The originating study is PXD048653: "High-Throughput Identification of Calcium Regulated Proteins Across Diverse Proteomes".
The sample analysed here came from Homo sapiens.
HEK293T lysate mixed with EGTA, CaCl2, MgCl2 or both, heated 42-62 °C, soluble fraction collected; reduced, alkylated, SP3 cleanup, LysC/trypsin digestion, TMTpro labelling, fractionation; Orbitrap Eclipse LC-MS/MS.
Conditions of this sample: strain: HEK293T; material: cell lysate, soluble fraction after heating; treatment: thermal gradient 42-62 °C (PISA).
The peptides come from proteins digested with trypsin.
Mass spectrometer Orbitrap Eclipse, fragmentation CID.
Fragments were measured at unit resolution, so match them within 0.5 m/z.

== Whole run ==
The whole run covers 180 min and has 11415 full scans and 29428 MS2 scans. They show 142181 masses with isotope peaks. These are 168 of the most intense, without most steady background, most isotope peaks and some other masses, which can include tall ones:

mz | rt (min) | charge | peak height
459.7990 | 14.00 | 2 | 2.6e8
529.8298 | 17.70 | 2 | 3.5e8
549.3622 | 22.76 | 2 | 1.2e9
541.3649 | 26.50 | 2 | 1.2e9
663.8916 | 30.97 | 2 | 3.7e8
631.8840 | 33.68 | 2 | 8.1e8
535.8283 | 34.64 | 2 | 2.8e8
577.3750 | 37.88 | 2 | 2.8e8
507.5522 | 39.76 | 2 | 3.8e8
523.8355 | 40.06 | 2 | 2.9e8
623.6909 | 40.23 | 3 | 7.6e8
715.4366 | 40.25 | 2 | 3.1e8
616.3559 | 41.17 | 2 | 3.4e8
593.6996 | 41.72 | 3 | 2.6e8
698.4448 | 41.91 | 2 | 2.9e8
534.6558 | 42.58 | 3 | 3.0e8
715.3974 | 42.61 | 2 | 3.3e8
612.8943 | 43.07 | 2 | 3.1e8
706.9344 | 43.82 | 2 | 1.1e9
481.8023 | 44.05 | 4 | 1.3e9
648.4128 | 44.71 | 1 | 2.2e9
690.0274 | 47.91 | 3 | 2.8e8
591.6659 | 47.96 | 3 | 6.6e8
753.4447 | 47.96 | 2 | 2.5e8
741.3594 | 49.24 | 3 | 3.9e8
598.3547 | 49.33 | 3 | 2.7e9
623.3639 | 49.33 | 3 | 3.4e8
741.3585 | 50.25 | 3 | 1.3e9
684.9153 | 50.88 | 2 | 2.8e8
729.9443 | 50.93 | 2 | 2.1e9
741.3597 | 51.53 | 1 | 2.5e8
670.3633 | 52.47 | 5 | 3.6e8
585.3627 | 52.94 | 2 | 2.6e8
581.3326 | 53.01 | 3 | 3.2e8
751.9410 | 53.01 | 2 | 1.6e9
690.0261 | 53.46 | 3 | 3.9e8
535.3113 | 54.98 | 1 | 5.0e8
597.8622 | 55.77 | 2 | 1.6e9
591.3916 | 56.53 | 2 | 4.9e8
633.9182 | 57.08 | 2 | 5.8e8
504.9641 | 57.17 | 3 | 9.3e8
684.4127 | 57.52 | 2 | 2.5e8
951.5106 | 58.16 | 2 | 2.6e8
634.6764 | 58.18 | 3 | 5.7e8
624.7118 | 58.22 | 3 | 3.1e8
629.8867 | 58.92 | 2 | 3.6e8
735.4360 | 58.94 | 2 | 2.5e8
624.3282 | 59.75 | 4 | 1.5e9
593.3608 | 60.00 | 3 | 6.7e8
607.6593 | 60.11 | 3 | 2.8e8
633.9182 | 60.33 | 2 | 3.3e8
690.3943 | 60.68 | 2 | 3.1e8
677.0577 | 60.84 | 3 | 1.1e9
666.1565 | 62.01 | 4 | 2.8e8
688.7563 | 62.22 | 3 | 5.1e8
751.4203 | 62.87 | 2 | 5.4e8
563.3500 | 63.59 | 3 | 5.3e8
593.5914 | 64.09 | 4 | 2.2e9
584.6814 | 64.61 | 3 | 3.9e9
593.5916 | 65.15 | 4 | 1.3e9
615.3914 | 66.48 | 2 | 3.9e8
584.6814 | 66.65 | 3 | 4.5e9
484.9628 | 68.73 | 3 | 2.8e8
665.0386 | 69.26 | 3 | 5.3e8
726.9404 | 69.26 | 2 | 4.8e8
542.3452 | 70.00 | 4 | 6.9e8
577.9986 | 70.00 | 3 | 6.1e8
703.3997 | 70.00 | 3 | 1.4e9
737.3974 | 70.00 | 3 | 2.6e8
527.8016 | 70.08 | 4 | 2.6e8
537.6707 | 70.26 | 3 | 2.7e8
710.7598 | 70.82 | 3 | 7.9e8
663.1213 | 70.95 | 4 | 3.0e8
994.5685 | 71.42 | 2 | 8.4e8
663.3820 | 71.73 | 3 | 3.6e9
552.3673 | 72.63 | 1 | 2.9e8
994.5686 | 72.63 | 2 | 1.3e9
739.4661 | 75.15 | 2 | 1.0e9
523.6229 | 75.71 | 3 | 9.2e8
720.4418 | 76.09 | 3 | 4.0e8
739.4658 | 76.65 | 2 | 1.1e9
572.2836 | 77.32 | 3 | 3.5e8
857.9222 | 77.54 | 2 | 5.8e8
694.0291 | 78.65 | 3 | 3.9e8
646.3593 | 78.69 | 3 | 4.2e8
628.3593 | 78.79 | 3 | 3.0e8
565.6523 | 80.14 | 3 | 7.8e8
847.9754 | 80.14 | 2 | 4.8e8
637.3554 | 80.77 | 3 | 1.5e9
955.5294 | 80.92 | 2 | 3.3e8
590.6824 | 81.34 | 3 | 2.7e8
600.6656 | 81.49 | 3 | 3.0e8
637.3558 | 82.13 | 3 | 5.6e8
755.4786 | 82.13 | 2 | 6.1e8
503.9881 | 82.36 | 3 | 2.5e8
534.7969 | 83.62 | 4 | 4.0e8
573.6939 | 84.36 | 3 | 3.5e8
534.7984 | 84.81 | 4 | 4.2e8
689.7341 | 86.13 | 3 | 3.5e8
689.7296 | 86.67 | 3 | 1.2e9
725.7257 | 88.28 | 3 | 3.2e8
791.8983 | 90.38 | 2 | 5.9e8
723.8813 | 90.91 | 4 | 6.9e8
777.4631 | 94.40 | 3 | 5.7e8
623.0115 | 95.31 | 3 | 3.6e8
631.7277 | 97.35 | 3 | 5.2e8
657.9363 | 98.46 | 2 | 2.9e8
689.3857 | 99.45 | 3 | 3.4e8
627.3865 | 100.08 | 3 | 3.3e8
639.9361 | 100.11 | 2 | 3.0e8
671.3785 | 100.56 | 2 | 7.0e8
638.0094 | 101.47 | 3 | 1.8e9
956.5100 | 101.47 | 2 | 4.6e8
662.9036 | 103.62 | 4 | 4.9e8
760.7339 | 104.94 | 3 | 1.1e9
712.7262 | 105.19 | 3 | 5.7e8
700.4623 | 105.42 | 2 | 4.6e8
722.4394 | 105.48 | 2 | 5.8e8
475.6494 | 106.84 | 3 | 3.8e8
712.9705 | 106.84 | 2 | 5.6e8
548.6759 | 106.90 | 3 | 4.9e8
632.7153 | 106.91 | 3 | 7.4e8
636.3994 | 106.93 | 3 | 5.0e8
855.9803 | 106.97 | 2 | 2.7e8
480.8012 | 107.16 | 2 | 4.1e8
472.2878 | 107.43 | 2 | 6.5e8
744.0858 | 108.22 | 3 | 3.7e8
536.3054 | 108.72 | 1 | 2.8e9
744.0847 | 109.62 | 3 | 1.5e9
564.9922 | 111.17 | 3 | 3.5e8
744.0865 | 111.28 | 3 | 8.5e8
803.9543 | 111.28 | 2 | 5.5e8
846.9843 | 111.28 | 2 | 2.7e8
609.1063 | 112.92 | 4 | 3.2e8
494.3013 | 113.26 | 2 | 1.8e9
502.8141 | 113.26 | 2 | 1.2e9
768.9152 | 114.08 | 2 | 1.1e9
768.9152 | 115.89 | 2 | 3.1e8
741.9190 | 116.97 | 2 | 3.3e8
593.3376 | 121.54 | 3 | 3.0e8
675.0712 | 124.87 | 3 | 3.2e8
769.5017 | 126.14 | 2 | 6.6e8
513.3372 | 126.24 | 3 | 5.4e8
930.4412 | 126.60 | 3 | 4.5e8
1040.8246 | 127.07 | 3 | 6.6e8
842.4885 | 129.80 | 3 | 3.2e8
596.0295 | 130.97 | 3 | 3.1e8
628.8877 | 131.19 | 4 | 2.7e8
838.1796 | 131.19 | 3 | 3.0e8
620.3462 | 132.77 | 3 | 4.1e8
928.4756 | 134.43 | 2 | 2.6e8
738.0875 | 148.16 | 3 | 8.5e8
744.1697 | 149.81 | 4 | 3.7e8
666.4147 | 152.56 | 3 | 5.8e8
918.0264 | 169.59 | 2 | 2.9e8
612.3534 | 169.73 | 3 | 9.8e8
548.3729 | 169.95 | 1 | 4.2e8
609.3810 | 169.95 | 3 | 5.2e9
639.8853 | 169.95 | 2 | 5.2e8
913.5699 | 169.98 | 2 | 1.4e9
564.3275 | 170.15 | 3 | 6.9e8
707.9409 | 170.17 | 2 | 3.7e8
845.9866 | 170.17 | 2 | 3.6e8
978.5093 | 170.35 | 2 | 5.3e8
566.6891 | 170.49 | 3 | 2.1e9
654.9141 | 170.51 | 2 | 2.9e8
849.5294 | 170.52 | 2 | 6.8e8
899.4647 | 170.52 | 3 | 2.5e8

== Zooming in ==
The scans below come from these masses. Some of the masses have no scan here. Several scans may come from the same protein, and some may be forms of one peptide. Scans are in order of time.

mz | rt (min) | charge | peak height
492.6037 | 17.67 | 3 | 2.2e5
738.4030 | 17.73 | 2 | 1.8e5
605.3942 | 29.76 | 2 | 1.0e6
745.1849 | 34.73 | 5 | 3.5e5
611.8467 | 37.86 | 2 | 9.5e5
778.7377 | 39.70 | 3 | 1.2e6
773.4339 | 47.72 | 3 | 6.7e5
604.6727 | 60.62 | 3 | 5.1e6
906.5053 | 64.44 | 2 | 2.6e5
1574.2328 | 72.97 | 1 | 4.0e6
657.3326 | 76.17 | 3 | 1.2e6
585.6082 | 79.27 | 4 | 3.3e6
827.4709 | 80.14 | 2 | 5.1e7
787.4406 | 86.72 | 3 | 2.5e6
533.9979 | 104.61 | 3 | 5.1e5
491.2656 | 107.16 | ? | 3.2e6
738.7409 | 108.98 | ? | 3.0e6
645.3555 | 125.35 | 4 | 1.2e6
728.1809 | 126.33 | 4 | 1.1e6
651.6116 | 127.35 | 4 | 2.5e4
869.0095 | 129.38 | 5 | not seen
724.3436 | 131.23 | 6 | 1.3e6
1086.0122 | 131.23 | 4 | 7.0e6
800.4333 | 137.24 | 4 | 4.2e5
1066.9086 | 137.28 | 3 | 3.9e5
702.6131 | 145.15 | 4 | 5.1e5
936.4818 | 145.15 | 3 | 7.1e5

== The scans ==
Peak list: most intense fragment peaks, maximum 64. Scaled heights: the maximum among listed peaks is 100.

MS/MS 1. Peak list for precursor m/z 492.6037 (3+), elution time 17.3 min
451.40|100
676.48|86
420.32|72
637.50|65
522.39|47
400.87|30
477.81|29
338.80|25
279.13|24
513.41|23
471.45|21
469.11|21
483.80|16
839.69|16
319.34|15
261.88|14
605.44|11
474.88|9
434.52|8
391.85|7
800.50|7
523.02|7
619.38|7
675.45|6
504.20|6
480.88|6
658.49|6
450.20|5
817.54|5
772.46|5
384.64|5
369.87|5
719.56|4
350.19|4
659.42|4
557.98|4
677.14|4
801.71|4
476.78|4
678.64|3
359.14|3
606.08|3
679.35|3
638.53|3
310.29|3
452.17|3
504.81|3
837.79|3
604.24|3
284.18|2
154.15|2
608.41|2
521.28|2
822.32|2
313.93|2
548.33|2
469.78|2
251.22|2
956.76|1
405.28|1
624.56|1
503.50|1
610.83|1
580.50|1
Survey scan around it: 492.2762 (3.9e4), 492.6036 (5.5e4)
Assigned peaks:
y1: 451.40
y2: 522.39
y2++: 261.88
y3: 637.50
y3++: 319.34
y4: 800.50
y4++: 400.87
b3: 605.44
b4: 676.48
b4++: 338.80
b5: 839.69
b5++: 420.32
b6++: 477.81
b4-H2O: 658.49
b6-H2O++: 469.11
y3 isotope: 638.53
Candidates: {"(tmtpro)-ENGAYDAK(tmtpro)": 0.99}
Source protein: COP9 signalosome complex subunit 3 (COPS3, Q9UNS2)

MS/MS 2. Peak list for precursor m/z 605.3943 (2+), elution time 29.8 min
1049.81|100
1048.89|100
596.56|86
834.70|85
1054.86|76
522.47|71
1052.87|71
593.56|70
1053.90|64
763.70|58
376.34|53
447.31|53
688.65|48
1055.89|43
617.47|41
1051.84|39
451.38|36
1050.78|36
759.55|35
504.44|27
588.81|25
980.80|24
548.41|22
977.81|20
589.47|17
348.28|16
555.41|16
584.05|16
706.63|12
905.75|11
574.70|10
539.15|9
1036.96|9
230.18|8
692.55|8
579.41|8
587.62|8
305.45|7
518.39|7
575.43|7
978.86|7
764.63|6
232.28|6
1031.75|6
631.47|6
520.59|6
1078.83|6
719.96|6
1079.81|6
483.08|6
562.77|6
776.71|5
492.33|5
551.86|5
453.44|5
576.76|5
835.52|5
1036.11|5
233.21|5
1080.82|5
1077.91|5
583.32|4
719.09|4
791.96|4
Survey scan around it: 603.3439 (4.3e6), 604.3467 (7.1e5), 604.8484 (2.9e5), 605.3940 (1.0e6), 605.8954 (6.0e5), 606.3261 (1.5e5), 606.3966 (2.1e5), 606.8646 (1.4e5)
Assigned peaks:
y1: 451.38
y2: 522.47
y3: 593.56
y4: 706.63
y5: 763.70
y6: 834.70
b1: 376.34
b2: 447.31
b3: 504.44
b4: 617.47
b5: 688.65
b6: 759.55
y3-H2O: 575.43
a1: 348.28
a4: 589.47
precursor-H2O++: 596.56
y5 isotope: 764.63
y6 isotope: 835.52
Candidates: {"(tmtpro)-AAGLAAK(tmtpro)": 0.85}
Source protein: Glutamate-rich protein 1 (ERICH1, Q86X53) (or a close relative)

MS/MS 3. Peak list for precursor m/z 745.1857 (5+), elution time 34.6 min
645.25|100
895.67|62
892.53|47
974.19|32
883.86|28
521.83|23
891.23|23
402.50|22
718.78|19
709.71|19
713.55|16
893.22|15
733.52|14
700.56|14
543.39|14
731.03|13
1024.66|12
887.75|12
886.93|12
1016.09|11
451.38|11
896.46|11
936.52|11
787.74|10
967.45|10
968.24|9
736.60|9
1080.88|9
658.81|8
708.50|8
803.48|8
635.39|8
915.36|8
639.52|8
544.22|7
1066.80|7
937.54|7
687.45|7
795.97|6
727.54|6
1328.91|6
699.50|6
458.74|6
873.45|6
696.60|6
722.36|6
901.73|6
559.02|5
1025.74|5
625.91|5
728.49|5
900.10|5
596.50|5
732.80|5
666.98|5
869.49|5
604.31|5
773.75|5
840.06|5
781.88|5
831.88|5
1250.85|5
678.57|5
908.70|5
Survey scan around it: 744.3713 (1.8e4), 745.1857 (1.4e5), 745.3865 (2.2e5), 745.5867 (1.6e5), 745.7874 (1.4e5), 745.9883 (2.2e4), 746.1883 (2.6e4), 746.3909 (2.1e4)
Assigned peaks:
y5: 543.39
y13: 1250.85
y13++: 625.91
y19+++: 645.25
y27+++: 883.86
y29+++: 936.52
y30+++: 974.19
b4: 803.48
b4++: 402.50
b10++: 658.81
b11++: 687.45
b12++: 731.03
b13++: 787.74
b19++: 1080.88
y11 or y20++: 1024.66
Candidates: {"(tmtpro)-RVQDLSAGGQGSLTDSGPERRPEGPGAQAPSSPR": 0.90}
Source protein: Alpha-taxilin (TXLNA, P40222)

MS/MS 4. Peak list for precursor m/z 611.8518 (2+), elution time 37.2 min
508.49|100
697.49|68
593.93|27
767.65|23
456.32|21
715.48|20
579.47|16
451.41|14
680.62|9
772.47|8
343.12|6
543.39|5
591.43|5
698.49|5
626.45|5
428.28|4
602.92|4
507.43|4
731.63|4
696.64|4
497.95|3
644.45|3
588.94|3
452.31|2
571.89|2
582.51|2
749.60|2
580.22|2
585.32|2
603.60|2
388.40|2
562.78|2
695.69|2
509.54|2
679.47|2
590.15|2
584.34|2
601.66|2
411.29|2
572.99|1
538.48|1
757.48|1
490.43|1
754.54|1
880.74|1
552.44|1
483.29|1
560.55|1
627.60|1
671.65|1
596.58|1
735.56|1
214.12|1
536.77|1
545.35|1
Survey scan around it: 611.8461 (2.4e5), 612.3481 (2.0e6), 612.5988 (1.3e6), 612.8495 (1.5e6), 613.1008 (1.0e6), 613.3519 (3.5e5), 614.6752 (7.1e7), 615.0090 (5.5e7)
Assigned peaks:
y1: 451.41
y2: 508.49
y3: 579.47
y4: 680.62
y5: 767.65
y7++: 497.95
b3: 343.12
b4: 456.32
b5: 543.39
b6: 644.45
b7: 715.48
b8: 772.47
b6-H2O: 626.45
b7-H2O: 697.49
a4: 428.28
precursor-H2O++: 602.92
y1 isotope: 452.31
y2 isotope: 509.54
b6-H2O isotope: 627.60
Candidates: {"(ac)-SVNISTAGK(tmtpro)": 0.99}
Source protein: Zinc finger protein 608 (ZNF608, Q9ULD9)

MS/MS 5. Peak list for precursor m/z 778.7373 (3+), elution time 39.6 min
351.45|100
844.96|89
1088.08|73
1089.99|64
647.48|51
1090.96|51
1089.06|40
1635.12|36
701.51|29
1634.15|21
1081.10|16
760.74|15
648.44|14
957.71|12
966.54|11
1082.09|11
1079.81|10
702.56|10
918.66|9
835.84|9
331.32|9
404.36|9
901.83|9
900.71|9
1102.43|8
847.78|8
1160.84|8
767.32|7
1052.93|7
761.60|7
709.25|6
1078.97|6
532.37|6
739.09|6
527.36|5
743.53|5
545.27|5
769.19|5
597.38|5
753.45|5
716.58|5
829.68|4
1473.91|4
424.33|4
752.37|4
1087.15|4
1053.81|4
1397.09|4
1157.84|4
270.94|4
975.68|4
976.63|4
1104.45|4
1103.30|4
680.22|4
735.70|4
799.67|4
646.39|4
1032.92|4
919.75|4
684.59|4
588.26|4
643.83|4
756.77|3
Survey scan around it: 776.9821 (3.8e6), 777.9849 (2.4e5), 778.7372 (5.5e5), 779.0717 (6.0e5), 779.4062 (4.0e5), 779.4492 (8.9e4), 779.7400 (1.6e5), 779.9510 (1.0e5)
Assigned peaks:
y2: 331.32
y6: 701.51
y6++: 351.45
y18++: 901.83
b1: 404.36
b2: 532.37
b3: 647.48
b6: 918.66
b7: 975.68
b9: 1160.84
b14: 1634.15
y5-NH3: 597.38
b4-NH3: 743.53
b5-H2O: 829.68
b6-H2O: 900.71
y17-H2O++ or y17-NH3++: 835.84
b7-H2O or y19-NH3++: 957.71
b3 isotope: 648.44
y6 isotope: 702.56
b6 isotope: 919.75
Candidates: {"(tmtpro)-VQDLSAGGQGSLTDSGPERR": 0.99}
Source protein: Alpha-taxilin (TXLNA, P40222)

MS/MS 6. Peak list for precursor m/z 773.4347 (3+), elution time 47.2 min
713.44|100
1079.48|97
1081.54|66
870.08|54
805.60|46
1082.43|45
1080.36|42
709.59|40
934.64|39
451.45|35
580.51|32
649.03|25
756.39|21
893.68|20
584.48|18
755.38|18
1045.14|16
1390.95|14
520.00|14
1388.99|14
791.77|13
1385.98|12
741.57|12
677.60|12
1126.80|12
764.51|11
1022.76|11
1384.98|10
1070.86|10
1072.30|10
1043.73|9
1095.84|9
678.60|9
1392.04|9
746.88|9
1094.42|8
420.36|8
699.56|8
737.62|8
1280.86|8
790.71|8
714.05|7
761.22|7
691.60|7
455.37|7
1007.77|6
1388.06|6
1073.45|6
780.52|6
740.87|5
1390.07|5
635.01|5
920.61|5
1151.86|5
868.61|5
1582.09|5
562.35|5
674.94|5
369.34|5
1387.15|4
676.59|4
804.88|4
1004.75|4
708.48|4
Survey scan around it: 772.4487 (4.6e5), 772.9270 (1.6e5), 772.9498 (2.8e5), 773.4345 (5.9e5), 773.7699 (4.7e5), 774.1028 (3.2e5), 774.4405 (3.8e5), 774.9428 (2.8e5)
Assigned peaks:
y1: 451.45
y2: 580.51
y3: 709.59
y4: 780.52
y5: 893.68
y6: 1022.76
y7: 1151.86
y8: 1280.86
y10++: 740.87
y11++: 791.77
b1: 737.62
b1++: 369.34
b3++: 455.37
b4++: 520.00
b5++: 584.48
b6++: 649.03
b7++: 713.44
b9++: 805.60
b10++: 870.08
b11++: 934.64
y2-H2O: 562.35
y3-H2O: 691.60
y6-H2O: 1004.75
b8-H2O++: 761.22
Candidates: {"(tmtpro)-K(tmtpro)TAEEEELAEEK(tmtpro)": 0.99}
Source protein: Nucleolar protein 8 (NOL8, Q76FK4)

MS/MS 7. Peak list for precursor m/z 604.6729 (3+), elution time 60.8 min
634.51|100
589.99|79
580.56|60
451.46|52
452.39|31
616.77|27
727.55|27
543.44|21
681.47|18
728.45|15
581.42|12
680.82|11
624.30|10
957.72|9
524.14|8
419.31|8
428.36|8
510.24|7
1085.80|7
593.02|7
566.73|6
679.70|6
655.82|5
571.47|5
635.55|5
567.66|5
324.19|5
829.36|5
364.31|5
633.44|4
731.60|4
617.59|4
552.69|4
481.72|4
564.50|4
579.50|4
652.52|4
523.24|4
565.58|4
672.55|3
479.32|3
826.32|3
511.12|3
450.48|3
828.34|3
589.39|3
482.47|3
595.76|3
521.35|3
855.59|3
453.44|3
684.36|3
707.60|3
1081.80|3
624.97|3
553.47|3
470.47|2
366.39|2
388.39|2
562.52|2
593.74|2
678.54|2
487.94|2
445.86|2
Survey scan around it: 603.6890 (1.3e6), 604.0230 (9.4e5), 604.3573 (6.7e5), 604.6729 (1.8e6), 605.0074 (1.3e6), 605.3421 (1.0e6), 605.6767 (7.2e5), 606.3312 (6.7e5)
Assigned peaks:
y1: 451.46
y2: 580.56
y3: 727.55
y4: 855.59
y6: 1081.80
y7++: 589.99
b2: 521.35
b3: 634.51
b4: 731.60
b6: 957.72
b7: 1085.80
b7++: 543.44
b8++: 616.77
y2-H2O: 562.52
y2 isotope: 581.42
b3 isotope: 635.55
y3 isotope: 728.45
Candidates: {"(tmtpro)-ESLPPEQFEK(tmtpro)": 0.99}
Source protein: Peroxisomal biogenesis factor 19 (PEX19, P40855)

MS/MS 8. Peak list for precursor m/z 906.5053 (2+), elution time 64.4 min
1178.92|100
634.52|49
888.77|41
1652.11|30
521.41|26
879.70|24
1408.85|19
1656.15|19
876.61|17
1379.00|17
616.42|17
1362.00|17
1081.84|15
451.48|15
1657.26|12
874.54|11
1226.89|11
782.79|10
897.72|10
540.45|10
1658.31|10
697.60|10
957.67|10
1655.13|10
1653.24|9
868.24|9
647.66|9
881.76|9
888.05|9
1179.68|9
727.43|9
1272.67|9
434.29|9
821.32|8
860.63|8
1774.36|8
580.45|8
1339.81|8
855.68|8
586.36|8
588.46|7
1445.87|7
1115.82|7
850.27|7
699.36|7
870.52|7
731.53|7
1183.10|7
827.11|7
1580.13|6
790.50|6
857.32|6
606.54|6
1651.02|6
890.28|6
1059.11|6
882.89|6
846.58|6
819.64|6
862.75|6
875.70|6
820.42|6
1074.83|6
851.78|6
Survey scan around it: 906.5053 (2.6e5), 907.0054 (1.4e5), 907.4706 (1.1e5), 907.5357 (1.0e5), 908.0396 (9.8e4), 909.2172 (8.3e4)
The same neutral mass as scan 7, in a different charge state, but 4 min later. The peaks in common include that scan's b3, b4, b6, y1, y2, y3, y4 and y6.
Assigned peaks:
y1: 451.48
y2: 580.45
y3: 727.43
y4: 855.68
y6: 1081.84
y7: 1178.92
y9: 1379.00
b1: 434.29
b2: 521.41
b3: 634.52
b4: 731.53
b6: 957.67
b3-H2O: 616.42
a3: 606.54
b9 or y9-NH3: 1362.00
precursor-H2O++: 897.72
Candidates: {"(tmtpro)-ESLPPEQFEK(tmtpro)": 0.99}
Source protein: Peroxisomal biogenesis factor 19 (PEX19, P40855)

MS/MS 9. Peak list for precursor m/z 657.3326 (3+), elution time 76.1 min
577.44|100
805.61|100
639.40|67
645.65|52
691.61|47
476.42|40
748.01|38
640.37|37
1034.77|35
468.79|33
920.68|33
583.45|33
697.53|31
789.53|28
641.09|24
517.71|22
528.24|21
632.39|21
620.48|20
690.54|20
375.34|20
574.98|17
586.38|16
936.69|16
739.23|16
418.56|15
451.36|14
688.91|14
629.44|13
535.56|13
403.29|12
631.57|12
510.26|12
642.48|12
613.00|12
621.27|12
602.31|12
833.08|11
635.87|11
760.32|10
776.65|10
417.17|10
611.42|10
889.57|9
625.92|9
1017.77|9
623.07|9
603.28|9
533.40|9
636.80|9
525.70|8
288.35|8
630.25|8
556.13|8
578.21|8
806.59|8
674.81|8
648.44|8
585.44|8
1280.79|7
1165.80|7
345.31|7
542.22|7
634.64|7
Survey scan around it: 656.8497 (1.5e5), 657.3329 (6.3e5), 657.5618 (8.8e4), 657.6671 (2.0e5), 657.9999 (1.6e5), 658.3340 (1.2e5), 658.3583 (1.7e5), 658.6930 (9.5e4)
Assigned peaks:
y2: 288.35
y3: 375.34
y4: 476.42
y5: 577.44
y6: 690.54
y8: 920.68
y9: 1034.77
b1: 418.56
b2: 533.40
b3: 620.48
b4: 691.61
b6: 936.69
b9: 1280.79
b10++: 697.53
b11++: 748.01
y11-H2O++: 631.57
b11-H2O++: 739.23
b12-H2O++: 789.53
b13-H2O++: 833.08
b14-H2O++: 889.57
y10++ or b8++: 583.45
y7 or b5: 805.61
Candidates: {"(tmtpro)-IDSANMNDDITTSLR": 0.99}
Source protein: Exosome complex exonuclease RRP44 (DIS3, Q9Y2L1)

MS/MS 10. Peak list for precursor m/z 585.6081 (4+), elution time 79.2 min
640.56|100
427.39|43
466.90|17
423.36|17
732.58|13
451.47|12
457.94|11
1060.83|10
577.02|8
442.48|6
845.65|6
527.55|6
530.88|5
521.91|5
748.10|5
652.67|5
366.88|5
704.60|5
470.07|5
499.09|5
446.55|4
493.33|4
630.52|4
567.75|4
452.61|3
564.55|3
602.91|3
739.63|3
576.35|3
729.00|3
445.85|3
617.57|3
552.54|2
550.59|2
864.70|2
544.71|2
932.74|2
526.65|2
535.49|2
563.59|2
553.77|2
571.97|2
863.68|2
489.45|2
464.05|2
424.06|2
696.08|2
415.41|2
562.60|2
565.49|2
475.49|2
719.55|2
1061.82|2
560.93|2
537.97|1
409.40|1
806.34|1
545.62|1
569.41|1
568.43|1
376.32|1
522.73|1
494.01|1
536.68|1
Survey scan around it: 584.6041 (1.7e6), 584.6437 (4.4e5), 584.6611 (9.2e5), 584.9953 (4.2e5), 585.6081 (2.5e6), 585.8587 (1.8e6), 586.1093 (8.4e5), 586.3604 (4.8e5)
Assigned peaks:
y1: 451.47
y6++: 640.56
y6+++: 427.39
y8++: 748.10
b3: 617.57
b4: 732.58
b5: 845.65
b5++: 423.36
b6: 932.74
b6++: 466.90
b7: 1060.83
b11++: 729.00
b6-H2O++: 457.94
y1 isotope: 452.61
b7 isotope: 1061.82
Candidates: {"(tmtpro)-ALQDLSQPEGLK(tmtpro)K(tmtpro)": 0.99}
Source protein: Methionine synthase (MTR, Q99707)

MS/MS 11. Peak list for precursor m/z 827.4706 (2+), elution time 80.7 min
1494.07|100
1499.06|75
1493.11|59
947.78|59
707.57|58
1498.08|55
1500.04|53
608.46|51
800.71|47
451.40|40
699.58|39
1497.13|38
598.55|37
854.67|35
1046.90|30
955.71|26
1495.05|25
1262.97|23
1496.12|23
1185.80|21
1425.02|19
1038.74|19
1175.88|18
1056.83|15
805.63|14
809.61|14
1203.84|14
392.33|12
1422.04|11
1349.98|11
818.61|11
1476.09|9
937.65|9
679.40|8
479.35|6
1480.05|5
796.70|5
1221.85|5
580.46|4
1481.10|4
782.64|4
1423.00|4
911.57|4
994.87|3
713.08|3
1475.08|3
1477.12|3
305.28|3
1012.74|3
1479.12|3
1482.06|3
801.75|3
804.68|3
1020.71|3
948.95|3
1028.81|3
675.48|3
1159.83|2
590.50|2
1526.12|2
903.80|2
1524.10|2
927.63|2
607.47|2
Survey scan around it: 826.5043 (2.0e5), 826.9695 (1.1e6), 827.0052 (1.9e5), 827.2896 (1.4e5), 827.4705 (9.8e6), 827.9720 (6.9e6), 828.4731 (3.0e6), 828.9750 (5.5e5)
Assigned peaks:
y2: 598.55
y3: 699.58
y4: 800.71
y5: 947.78
y6: 1046.90
y7: 1175.88
y8: 1262.97
b1: 392.33
b2: 479.35
b3: 608.46
b4: 707.57
b5: 854.67
b6: 955.71
b7: 1056.83
b8: 1203.84
y4-H2O: 782.64
b3-H2O: 590.50
b6-H2O: 937.65
b7-H2O: 1038.74
b8-H2O: 1185.80
a6: 927.63
a2 or y1: 451.40
precursor-H2O++: 818.61
y4 isotope: 801.75
y5 isotope: 948.95
Candidates: {"(tmtpro)-SSEVFTTFK(tmtpro)": 0.99}
Source protein: Alpha-taxilin (TXLNA, P40222)

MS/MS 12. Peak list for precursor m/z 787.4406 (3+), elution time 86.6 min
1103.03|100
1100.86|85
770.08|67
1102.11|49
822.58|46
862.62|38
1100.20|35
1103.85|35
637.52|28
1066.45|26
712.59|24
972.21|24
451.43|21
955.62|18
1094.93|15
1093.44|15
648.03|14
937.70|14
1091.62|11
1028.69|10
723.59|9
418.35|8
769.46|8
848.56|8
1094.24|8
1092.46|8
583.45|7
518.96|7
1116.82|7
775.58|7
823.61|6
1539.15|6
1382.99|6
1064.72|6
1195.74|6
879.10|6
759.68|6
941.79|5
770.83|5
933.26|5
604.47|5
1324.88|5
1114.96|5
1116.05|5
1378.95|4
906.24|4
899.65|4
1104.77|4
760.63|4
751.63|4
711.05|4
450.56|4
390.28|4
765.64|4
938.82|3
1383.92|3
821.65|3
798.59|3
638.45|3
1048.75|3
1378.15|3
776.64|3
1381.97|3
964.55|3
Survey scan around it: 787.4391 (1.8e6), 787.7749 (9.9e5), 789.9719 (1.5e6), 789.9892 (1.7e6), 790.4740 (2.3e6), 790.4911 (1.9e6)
Assigned peaks:
y1: 451.43
y2: 637.52
y3: 765.64
y4: 822.58
y5: 937.70
y6: 1066.45
y7: 1195.74
y9++: 879.10
y10++: 972.21
b1: 418.35
b2: 604.47
b3++: 518.96
b4++: 583.45
b5++: 648.03
b6++: 712.59
b7++: 770.08
b8++: 798.59
b9++: 862.62
b10++: 955.62
y2 isotope: 638.45
y4 isotope: 823.61
y5 isotope: 938.82
Candidates: {"(tmtpro)-LWK(tmtpro)EEEDGQWK(tmtpro)": 0.99}
Source protein: Protein SEC13 homolog (SEC13, P55735)

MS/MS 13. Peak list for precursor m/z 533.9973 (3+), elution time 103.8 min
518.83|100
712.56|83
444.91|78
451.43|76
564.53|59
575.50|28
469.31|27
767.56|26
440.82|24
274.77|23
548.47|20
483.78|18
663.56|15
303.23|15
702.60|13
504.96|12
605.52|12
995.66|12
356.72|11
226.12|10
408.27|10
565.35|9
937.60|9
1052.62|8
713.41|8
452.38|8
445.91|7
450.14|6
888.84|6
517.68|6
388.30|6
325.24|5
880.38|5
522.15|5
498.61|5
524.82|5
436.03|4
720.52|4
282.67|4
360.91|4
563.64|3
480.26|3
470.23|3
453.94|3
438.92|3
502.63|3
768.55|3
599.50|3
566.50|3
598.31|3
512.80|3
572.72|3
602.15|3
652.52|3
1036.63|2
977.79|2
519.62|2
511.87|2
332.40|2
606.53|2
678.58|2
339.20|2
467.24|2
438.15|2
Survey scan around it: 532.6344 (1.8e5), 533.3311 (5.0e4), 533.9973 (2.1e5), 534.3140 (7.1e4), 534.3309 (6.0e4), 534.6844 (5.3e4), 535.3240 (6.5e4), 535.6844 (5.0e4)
Assigned peaks:
y1: 451.43
y2: 564.53
y3: 663.56
y3++: 332.40
y5++: 444.91
b2: 599.50
b3: 712.56
b5: 937.60
b5++: 469.31
b6: 1036.63
b6++: 518.83
y2 isotope: 565.35
b3 isotope: 713.41
Candidates: {"(tmtpro)-M(ox)FLPQVIK(tmtpro)": 0.98}
Source protein: Methionine synthase (MTR, Q99707)

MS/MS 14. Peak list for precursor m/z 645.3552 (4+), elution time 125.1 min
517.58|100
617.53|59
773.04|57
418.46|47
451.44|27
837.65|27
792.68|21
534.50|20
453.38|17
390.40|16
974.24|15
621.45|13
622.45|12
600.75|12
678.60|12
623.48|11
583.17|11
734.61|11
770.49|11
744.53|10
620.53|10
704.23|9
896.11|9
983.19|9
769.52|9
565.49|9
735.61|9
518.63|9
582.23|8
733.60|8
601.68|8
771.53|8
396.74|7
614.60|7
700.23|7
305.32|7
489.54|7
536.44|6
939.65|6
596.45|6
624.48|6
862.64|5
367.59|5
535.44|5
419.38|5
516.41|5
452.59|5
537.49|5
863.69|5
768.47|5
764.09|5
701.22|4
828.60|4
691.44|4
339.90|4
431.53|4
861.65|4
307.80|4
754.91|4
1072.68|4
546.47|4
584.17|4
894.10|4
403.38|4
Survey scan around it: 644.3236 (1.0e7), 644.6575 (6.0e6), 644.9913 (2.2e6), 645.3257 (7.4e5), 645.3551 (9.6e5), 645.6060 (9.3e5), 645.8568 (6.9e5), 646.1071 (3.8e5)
Assigned peaks:
y1: 451.44
y2: 614.60
y10++: 744.53
y11++: 773.04
y12++: 837.65
y13++: 894.10
b2: 565.49
b3: 678.60
b4: 792.68
b13++: 896.11
b14++: 939.65
b15++: 983.19
y4-H2O: 770.49
b15-H2O++: 974.24
Candidates: {"(tmtpro)-FLINLEGGDIREESSYK(tmtpro)": 0.99}
Source protein: Isoleucine--tRNA ligase, mitochondrial (IARS2, Q9NSE4)

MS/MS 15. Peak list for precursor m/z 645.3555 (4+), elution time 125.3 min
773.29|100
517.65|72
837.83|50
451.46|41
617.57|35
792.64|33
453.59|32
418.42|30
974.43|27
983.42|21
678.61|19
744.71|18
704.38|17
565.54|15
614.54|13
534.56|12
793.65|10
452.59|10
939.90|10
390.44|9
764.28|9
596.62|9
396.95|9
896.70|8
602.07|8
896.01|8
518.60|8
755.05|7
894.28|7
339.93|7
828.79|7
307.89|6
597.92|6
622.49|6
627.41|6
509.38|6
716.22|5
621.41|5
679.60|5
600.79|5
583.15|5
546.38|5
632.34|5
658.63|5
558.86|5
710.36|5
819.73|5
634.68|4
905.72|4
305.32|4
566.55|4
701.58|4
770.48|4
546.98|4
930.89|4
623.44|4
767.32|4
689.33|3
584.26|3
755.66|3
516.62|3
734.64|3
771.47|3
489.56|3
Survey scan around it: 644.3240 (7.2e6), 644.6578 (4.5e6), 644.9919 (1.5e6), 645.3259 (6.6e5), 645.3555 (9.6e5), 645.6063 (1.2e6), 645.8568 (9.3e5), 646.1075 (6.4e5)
The same precursor as scan 14 and at about the same time. The peaks in common include scan 14's b14++, b15++, y1, y2, y10++, y11++, y12++ and y13++.
Assigned peaks:
y1: 451.46
y2: 614.54
y3: 701.58
y7++: 602.07
y8++: 658.63
y10++: 744.71
y11++: 773.29
y12++: 837.83
y13++: 894.28
b2: 565.54
b3: 678.61
b4: 792.64
b4++: 396.95
b5: 905.72
b5++: 453.59
b14++: 939.90
b15++: 983.42
y13+++ or y2-H2O: 596.62
y1 isotope: 452.59
b2 isotope: 566.55
b3 isotope: 679.60
b4 isotope: 793.65
Candidates: {"(tmtpro)-FLINLEGGDIREESSYK(tmtpro)": 0.99}
Source protein: Isoleucine--tRNA ligase, mitochondrial (IARS2, Q9NSE4)

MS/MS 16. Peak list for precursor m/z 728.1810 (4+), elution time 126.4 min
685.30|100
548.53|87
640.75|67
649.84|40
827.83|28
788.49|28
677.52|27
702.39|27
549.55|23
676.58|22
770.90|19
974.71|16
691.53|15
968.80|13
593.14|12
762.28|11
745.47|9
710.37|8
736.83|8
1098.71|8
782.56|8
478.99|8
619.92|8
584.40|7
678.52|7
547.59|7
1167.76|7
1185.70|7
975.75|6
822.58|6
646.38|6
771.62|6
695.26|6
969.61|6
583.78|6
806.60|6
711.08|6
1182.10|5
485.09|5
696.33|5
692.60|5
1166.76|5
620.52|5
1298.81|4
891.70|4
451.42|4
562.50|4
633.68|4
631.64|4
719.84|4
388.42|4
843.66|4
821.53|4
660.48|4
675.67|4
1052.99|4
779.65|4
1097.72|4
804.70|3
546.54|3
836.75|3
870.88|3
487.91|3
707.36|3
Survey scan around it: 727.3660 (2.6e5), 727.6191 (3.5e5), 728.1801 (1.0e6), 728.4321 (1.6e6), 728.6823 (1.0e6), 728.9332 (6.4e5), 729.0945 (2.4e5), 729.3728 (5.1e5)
Assigned peaks:
y1: 451.42
y2: 548.53
y4: 806.60
y6++: 676.58
y10++: 870.88
y12++: 968.80
y15+++: 745.47
y16++: 1166.76
b7: 974.71
b12++: 736.83
b14++: 836.75
b15++: 1052.99
y4-H2O: 788.49
b6-H2O: 843.66
y3 or b4: 677.52
y8++ or b13-H2O++: 770.90
y2 isotope: 549.55
b7 isotope: 975.75
Candidates: {"(tmtpro)-ESGVPSLPVSLTSIK(tmtpro)EEPK(tmtpro)": 0.99}
Source protein: Zinc finger protein 608 (ZNF608, Q9ULD9)

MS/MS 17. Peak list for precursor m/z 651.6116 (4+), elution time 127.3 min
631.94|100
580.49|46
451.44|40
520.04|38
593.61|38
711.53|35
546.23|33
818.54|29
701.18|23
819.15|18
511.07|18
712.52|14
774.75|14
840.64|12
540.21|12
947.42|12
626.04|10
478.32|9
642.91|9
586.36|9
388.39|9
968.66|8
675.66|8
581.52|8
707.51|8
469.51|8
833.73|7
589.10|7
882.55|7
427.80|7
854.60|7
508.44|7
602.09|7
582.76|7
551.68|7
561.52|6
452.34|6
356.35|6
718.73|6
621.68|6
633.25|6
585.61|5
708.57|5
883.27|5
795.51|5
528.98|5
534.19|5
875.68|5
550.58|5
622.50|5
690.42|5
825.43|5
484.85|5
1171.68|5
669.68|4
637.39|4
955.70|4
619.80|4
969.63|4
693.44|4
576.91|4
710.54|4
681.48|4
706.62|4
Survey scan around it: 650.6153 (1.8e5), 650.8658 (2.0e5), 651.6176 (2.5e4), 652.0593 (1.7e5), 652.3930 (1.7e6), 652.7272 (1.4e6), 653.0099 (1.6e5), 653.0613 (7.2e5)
Against scan 11, the neutral mass is about 949.49 Da heavier. The peaks in common include that scan's b4, b5 and b6.
Assigned peaks:
y1: 451.44
y2: 580.49
y3: 711.53
y3++: 356.35
y4: 840.64
y5: 968.66
y5++: 484.85
y6++: 701.18
y7++: 774.75
y9++: 875.68
b4: 707.51
b5: 854.60
b6: 955.70
b6++: 478.32
b7++: 528.98
b9++: 818.54
b11++: 947.42
b7-H2O++: 520.04
b8-H2O++: 593.61
y7-H2O+++ or y7-NH3+++: 511.07
y1 isotope: 452.34
y2 isotope: 581.52
y3 isotope: 712.52
y5 isotope: 969.63
Candidates: {"(tmtpro)-SSEVFTTFK(tmtpro)QEMEK(tmtpro)": 0.99}
Source protein: Alpha-taxilin (TXLNA, P40222)

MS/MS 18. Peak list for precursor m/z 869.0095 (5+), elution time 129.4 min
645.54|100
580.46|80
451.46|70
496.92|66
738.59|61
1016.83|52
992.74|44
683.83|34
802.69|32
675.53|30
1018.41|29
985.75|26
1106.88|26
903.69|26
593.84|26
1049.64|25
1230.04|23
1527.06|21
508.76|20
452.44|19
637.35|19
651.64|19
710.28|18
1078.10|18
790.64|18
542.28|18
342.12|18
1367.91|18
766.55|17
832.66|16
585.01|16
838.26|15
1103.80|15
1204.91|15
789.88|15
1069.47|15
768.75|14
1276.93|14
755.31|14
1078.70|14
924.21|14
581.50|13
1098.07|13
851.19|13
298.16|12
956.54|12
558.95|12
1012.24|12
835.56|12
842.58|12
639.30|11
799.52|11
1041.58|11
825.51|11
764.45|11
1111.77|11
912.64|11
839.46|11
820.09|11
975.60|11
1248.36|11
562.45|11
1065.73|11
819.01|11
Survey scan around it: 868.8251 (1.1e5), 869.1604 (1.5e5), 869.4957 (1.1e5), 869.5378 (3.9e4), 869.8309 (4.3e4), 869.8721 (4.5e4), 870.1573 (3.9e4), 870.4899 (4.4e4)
Assigned peaks:
y1: 451.46
y2: 580.46
y3: 651.64
y4: 766.55
y6: 992.74
y6++: 496.92
y9++: 645.54
y11++: 738.59
y12++: 802.69
y13++: 838.26
y15++: 924.21
y18++: 1065.73
b3: 675.53
b4: 790.64
b5: 903.69
b6: 1016.83
b7: 1103.80
b8: 1204.91
b9: 1367.91
b17++: 1106.88
b20++: 1248.36
b26++: 1527.06
y1 isotope: 452.44
y2 isotope: 581.50
Candidates: {"(tmtpro)-QLEDILSTYC(cam)VDNNQGGPGEDGAQGEPAEPEDAEK(tmtpro)": 0.99}
Source protein: Alpha-taxilin (TXLNA, P40222)

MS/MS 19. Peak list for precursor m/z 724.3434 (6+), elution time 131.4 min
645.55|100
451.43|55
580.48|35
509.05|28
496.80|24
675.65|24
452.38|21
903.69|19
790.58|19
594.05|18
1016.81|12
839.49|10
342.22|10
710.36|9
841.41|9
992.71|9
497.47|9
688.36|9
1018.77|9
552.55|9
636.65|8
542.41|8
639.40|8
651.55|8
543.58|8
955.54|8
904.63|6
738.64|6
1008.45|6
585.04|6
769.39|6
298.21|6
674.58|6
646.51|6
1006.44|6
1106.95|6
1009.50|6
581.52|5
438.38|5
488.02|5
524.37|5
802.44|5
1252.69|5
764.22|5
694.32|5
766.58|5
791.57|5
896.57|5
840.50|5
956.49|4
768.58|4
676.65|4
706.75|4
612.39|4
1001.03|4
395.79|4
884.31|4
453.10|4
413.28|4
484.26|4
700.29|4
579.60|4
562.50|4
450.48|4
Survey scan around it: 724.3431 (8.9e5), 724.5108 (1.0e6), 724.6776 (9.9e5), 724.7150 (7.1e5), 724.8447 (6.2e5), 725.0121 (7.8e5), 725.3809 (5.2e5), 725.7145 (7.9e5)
Same neutral mass as scan 18, in a different charge state, but 2 min later. Recurring here: scan 18's b6, y1, y2, y3, y4, y6, y9++ and y11++.
Assigned peaks:
y1: 451.43
y2: 580.48
y3: 651.55
y4: 766.58
y6: 992.71
y9++: 645.55
y11++: 738.64
b3: 675.65
b4: 790.58
b5: 903.69
b6: 1016.81
b6++: 509.05
y2-H2O: 562.50
b7++ or y7-H2O++: 552.55
y1 isotope: 452.38
y2 isotope: 581.52
b3 isotope: 676.65
b4 isotope: 791.57
b5 isotope: 904.63
Candidates: {"(tmtpro)-QLEDILSTYC(cam)VDNNQGGPGEDGAQGEPAEPEDAEK(tmtpro)": 0.90}
Source protein: Alpha-taxilin (TXLNA, P40222)

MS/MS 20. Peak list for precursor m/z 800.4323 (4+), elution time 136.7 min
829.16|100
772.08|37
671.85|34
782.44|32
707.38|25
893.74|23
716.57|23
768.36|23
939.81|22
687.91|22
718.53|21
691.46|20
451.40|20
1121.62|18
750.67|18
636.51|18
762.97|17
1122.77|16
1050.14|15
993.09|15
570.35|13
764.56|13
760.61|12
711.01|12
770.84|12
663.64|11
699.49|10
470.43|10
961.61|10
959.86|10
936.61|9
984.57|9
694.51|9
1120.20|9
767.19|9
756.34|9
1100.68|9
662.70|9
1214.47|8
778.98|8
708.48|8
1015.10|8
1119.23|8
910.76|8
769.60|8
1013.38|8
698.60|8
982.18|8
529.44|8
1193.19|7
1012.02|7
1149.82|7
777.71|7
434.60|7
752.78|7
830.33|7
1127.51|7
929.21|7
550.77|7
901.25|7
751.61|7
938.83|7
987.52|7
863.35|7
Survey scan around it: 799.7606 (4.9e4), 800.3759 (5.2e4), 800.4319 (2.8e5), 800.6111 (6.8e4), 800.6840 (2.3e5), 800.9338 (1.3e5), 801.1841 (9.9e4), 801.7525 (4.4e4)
Assigned peaks:
y4: 529.44
y8: 939.81
y8++: 470.43
y12++: 687.91
y13++: 716.57
y16++: 829.16
y17++: 893.74
y18++: 929.21
y20++: 993.09
y21++: 1050.14
b3: 691.46
b6: 987.52
b7: 1100.68
b8: 1214.47
b10++: 671.85
b17++: 961.61
b20-H2O++: 1121.62
Candidates: {"(tmtpro)-EQEPAQLNGAAEPGAGPPQLPEALLLQR": 0.90}
Source protein: Alpha-1-syntrophin (SNTA1, Q13424)

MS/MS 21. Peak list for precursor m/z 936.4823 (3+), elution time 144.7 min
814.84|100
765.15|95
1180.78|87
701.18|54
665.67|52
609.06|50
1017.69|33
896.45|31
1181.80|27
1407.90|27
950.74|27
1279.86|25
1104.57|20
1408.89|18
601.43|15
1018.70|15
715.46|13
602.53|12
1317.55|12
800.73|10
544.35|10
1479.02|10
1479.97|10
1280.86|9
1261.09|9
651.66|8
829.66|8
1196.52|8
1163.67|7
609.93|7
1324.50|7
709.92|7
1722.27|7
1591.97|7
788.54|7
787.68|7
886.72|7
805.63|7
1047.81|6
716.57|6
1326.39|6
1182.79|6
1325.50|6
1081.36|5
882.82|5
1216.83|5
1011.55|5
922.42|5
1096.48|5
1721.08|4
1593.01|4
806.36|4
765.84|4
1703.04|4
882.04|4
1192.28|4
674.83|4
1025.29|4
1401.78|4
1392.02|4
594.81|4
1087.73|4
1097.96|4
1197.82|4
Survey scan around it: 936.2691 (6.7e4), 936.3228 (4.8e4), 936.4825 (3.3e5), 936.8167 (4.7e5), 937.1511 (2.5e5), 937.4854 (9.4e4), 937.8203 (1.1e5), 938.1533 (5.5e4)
Assigned peaks:
y5: 601.43
y6: 715.46
y7: 829.66
y9: 1017.69
y10: 1180.78
y11: 1279.86
y12: 1407.90
y13: 1479.02
y14: 1591.97
y15: 1721.08
b5: 787.68
b6: 950.74
b7: 1087.73
b7++: 544.35
b8: 1216.83
b8++: 609.06
b9++: 665.67
b10++: 701.18
b11++: 765.15
b12++: 814.84
b13++: 896.45
b19++: 1196.52
b20++: 1261.09
b21++: 1317.55
y10-NH3: 1163.67
y15-H2O: 1703.04
b12-H2O++: 805.63
y9 isotope: 1018.70
y10 isotope: 1181.80
y11 isotope: 1280.86
y12 isotope: 1408.89
y13 isotope: 1479.97
y14 isotope: 1593.01
Candidates: {"(tmtpro)-PLSNAYHELAQVYSTNNPSELR": 0.99}
Source protein: COP9 signalosome complex subunit 3 (COPS3, Q9UNS2)

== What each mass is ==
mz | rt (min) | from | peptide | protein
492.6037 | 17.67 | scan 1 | (tmtpro)-ENGAYDAK(tmtpro) | COPS3
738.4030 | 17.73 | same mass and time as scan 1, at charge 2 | (tmtpro)-ENGAYDAK(tmtpro) | COPS3
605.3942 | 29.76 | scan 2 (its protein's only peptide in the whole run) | (tmtpro)-AAGLAAK(tmtpro) | ERICH1 (or a close relative) (rests on one peptide)
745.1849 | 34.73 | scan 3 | (tmtpro)-RVQDLSAGGQGSLTDSGPERRPEGPGAQAPSSPR | TXLNA
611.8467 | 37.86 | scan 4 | (ac)-SVNISTAGK(tmtpro) | ZNF608
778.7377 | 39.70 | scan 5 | (tmtpro)-VQDLSAGGQGSLTDSGPERR | TXLNA
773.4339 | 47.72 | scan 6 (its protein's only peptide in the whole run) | (tmtpro)-K(tmtpro)TAEEEELAEEK(tmtpro) | NOL8 (rests on one peptide)
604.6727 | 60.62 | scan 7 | (tmtpro)-ESLPPEQFEK(tmtpro) | PEX19
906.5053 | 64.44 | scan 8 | (tmtpro)-ESLPPEQFEK(tmtpro) | PEX19
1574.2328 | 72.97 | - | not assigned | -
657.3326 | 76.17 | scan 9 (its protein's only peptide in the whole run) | (tmtpro)-IDSANMNDDITTSLR | DIS3 (rests on one peptide)
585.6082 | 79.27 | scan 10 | (tmtpro)-ALQDLSQPEGLK(tmtpro)K(tmtpro) | MTR
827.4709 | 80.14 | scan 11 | (tmtpro)-SSEVFTTFK(tmtpro) | TXLNA
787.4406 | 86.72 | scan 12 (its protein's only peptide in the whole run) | (tmtpro)-LWK(tmtpro)EEEDGQWK(tmtpro) | SEC13 (rests on one peptide)
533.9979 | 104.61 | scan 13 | (tmtpro)-M(ox)FLPQVIK(tmtpro) | MTR
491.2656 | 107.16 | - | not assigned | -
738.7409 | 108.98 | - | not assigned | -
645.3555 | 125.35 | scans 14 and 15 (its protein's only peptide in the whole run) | (tmtpro)-FLINLEGGDIREESSYK(tmtpro) | IARS2 (rests on one peptide)
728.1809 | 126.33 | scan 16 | (tmtpro)-ESGVPSLPVSLTSIK(tmtpro)EEPK(tmtpro) | ZNF608
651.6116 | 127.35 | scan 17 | (tmtpro)-SSEVFTTFK(tmtpro)QEMEK(tmtpro) | TXLNA
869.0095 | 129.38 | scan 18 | (tmtpro)-QLEDILSTYC(cam)VDNNQGGPGEDGAQGEPAEPEDAEK(tmtpro) | TXLNA
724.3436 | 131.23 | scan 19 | (tmtpro)-QLEDILSTYC(cam)VDNNQGGPGEDGAQGEPAEPEDAEK(tmtpro) | TXLNA
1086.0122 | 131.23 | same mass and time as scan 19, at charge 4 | (tmtpro)-QLEDILSTYC(cam)VDNNQGGPGEDGAQGEPAEPEDAEK(tmtpro) | TXLNA
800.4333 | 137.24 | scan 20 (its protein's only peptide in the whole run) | (tmtpro)-EQEPAQLNGAAEPGAGPPQLPEALLLQR | SNTA1 (rests on one peptide)
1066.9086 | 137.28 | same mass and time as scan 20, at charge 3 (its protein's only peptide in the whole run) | (tmtpro)-EQEPAQLNGAAEPGAGPPQLPEALLLQR | SNTA1 (rests on one peptide)
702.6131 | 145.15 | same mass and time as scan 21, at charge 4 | (tmtpro)-PLSNAYHELAQVYSTNNPSELR | COPS3
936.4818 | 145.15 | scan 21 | (tmtpro)-PLSNAYHELAQVYSTNNPSELR | COPS3

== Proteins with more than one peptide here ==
- Scans 1 and 21: 2 peptides of COP9 signalosome complex subunit 3 (COPS3, Q9UNS2). These scans cover residues 172-179 and 255-276 of its 423 residues.
- Scans 3, 5, 11, 17, 18 and 19: 5 peptides of Alpha-taxilin (TXLNA, P40222). These scans cover residues 78-112, 404-417 and 484-517 of its 546 residues.
- Scans 4 and 16: 2 peptides of Zinc finger protein 608 (ZNF608, Q9ULD9). These scans cover residues 2-10 and 1278-1296 of its 1512 residues.
- Scans 10 and 13: 2 peptides of Methionine synthase (MTR, Q99707). These scans cover residues 4-16 and 728-735 of its 1265 residues.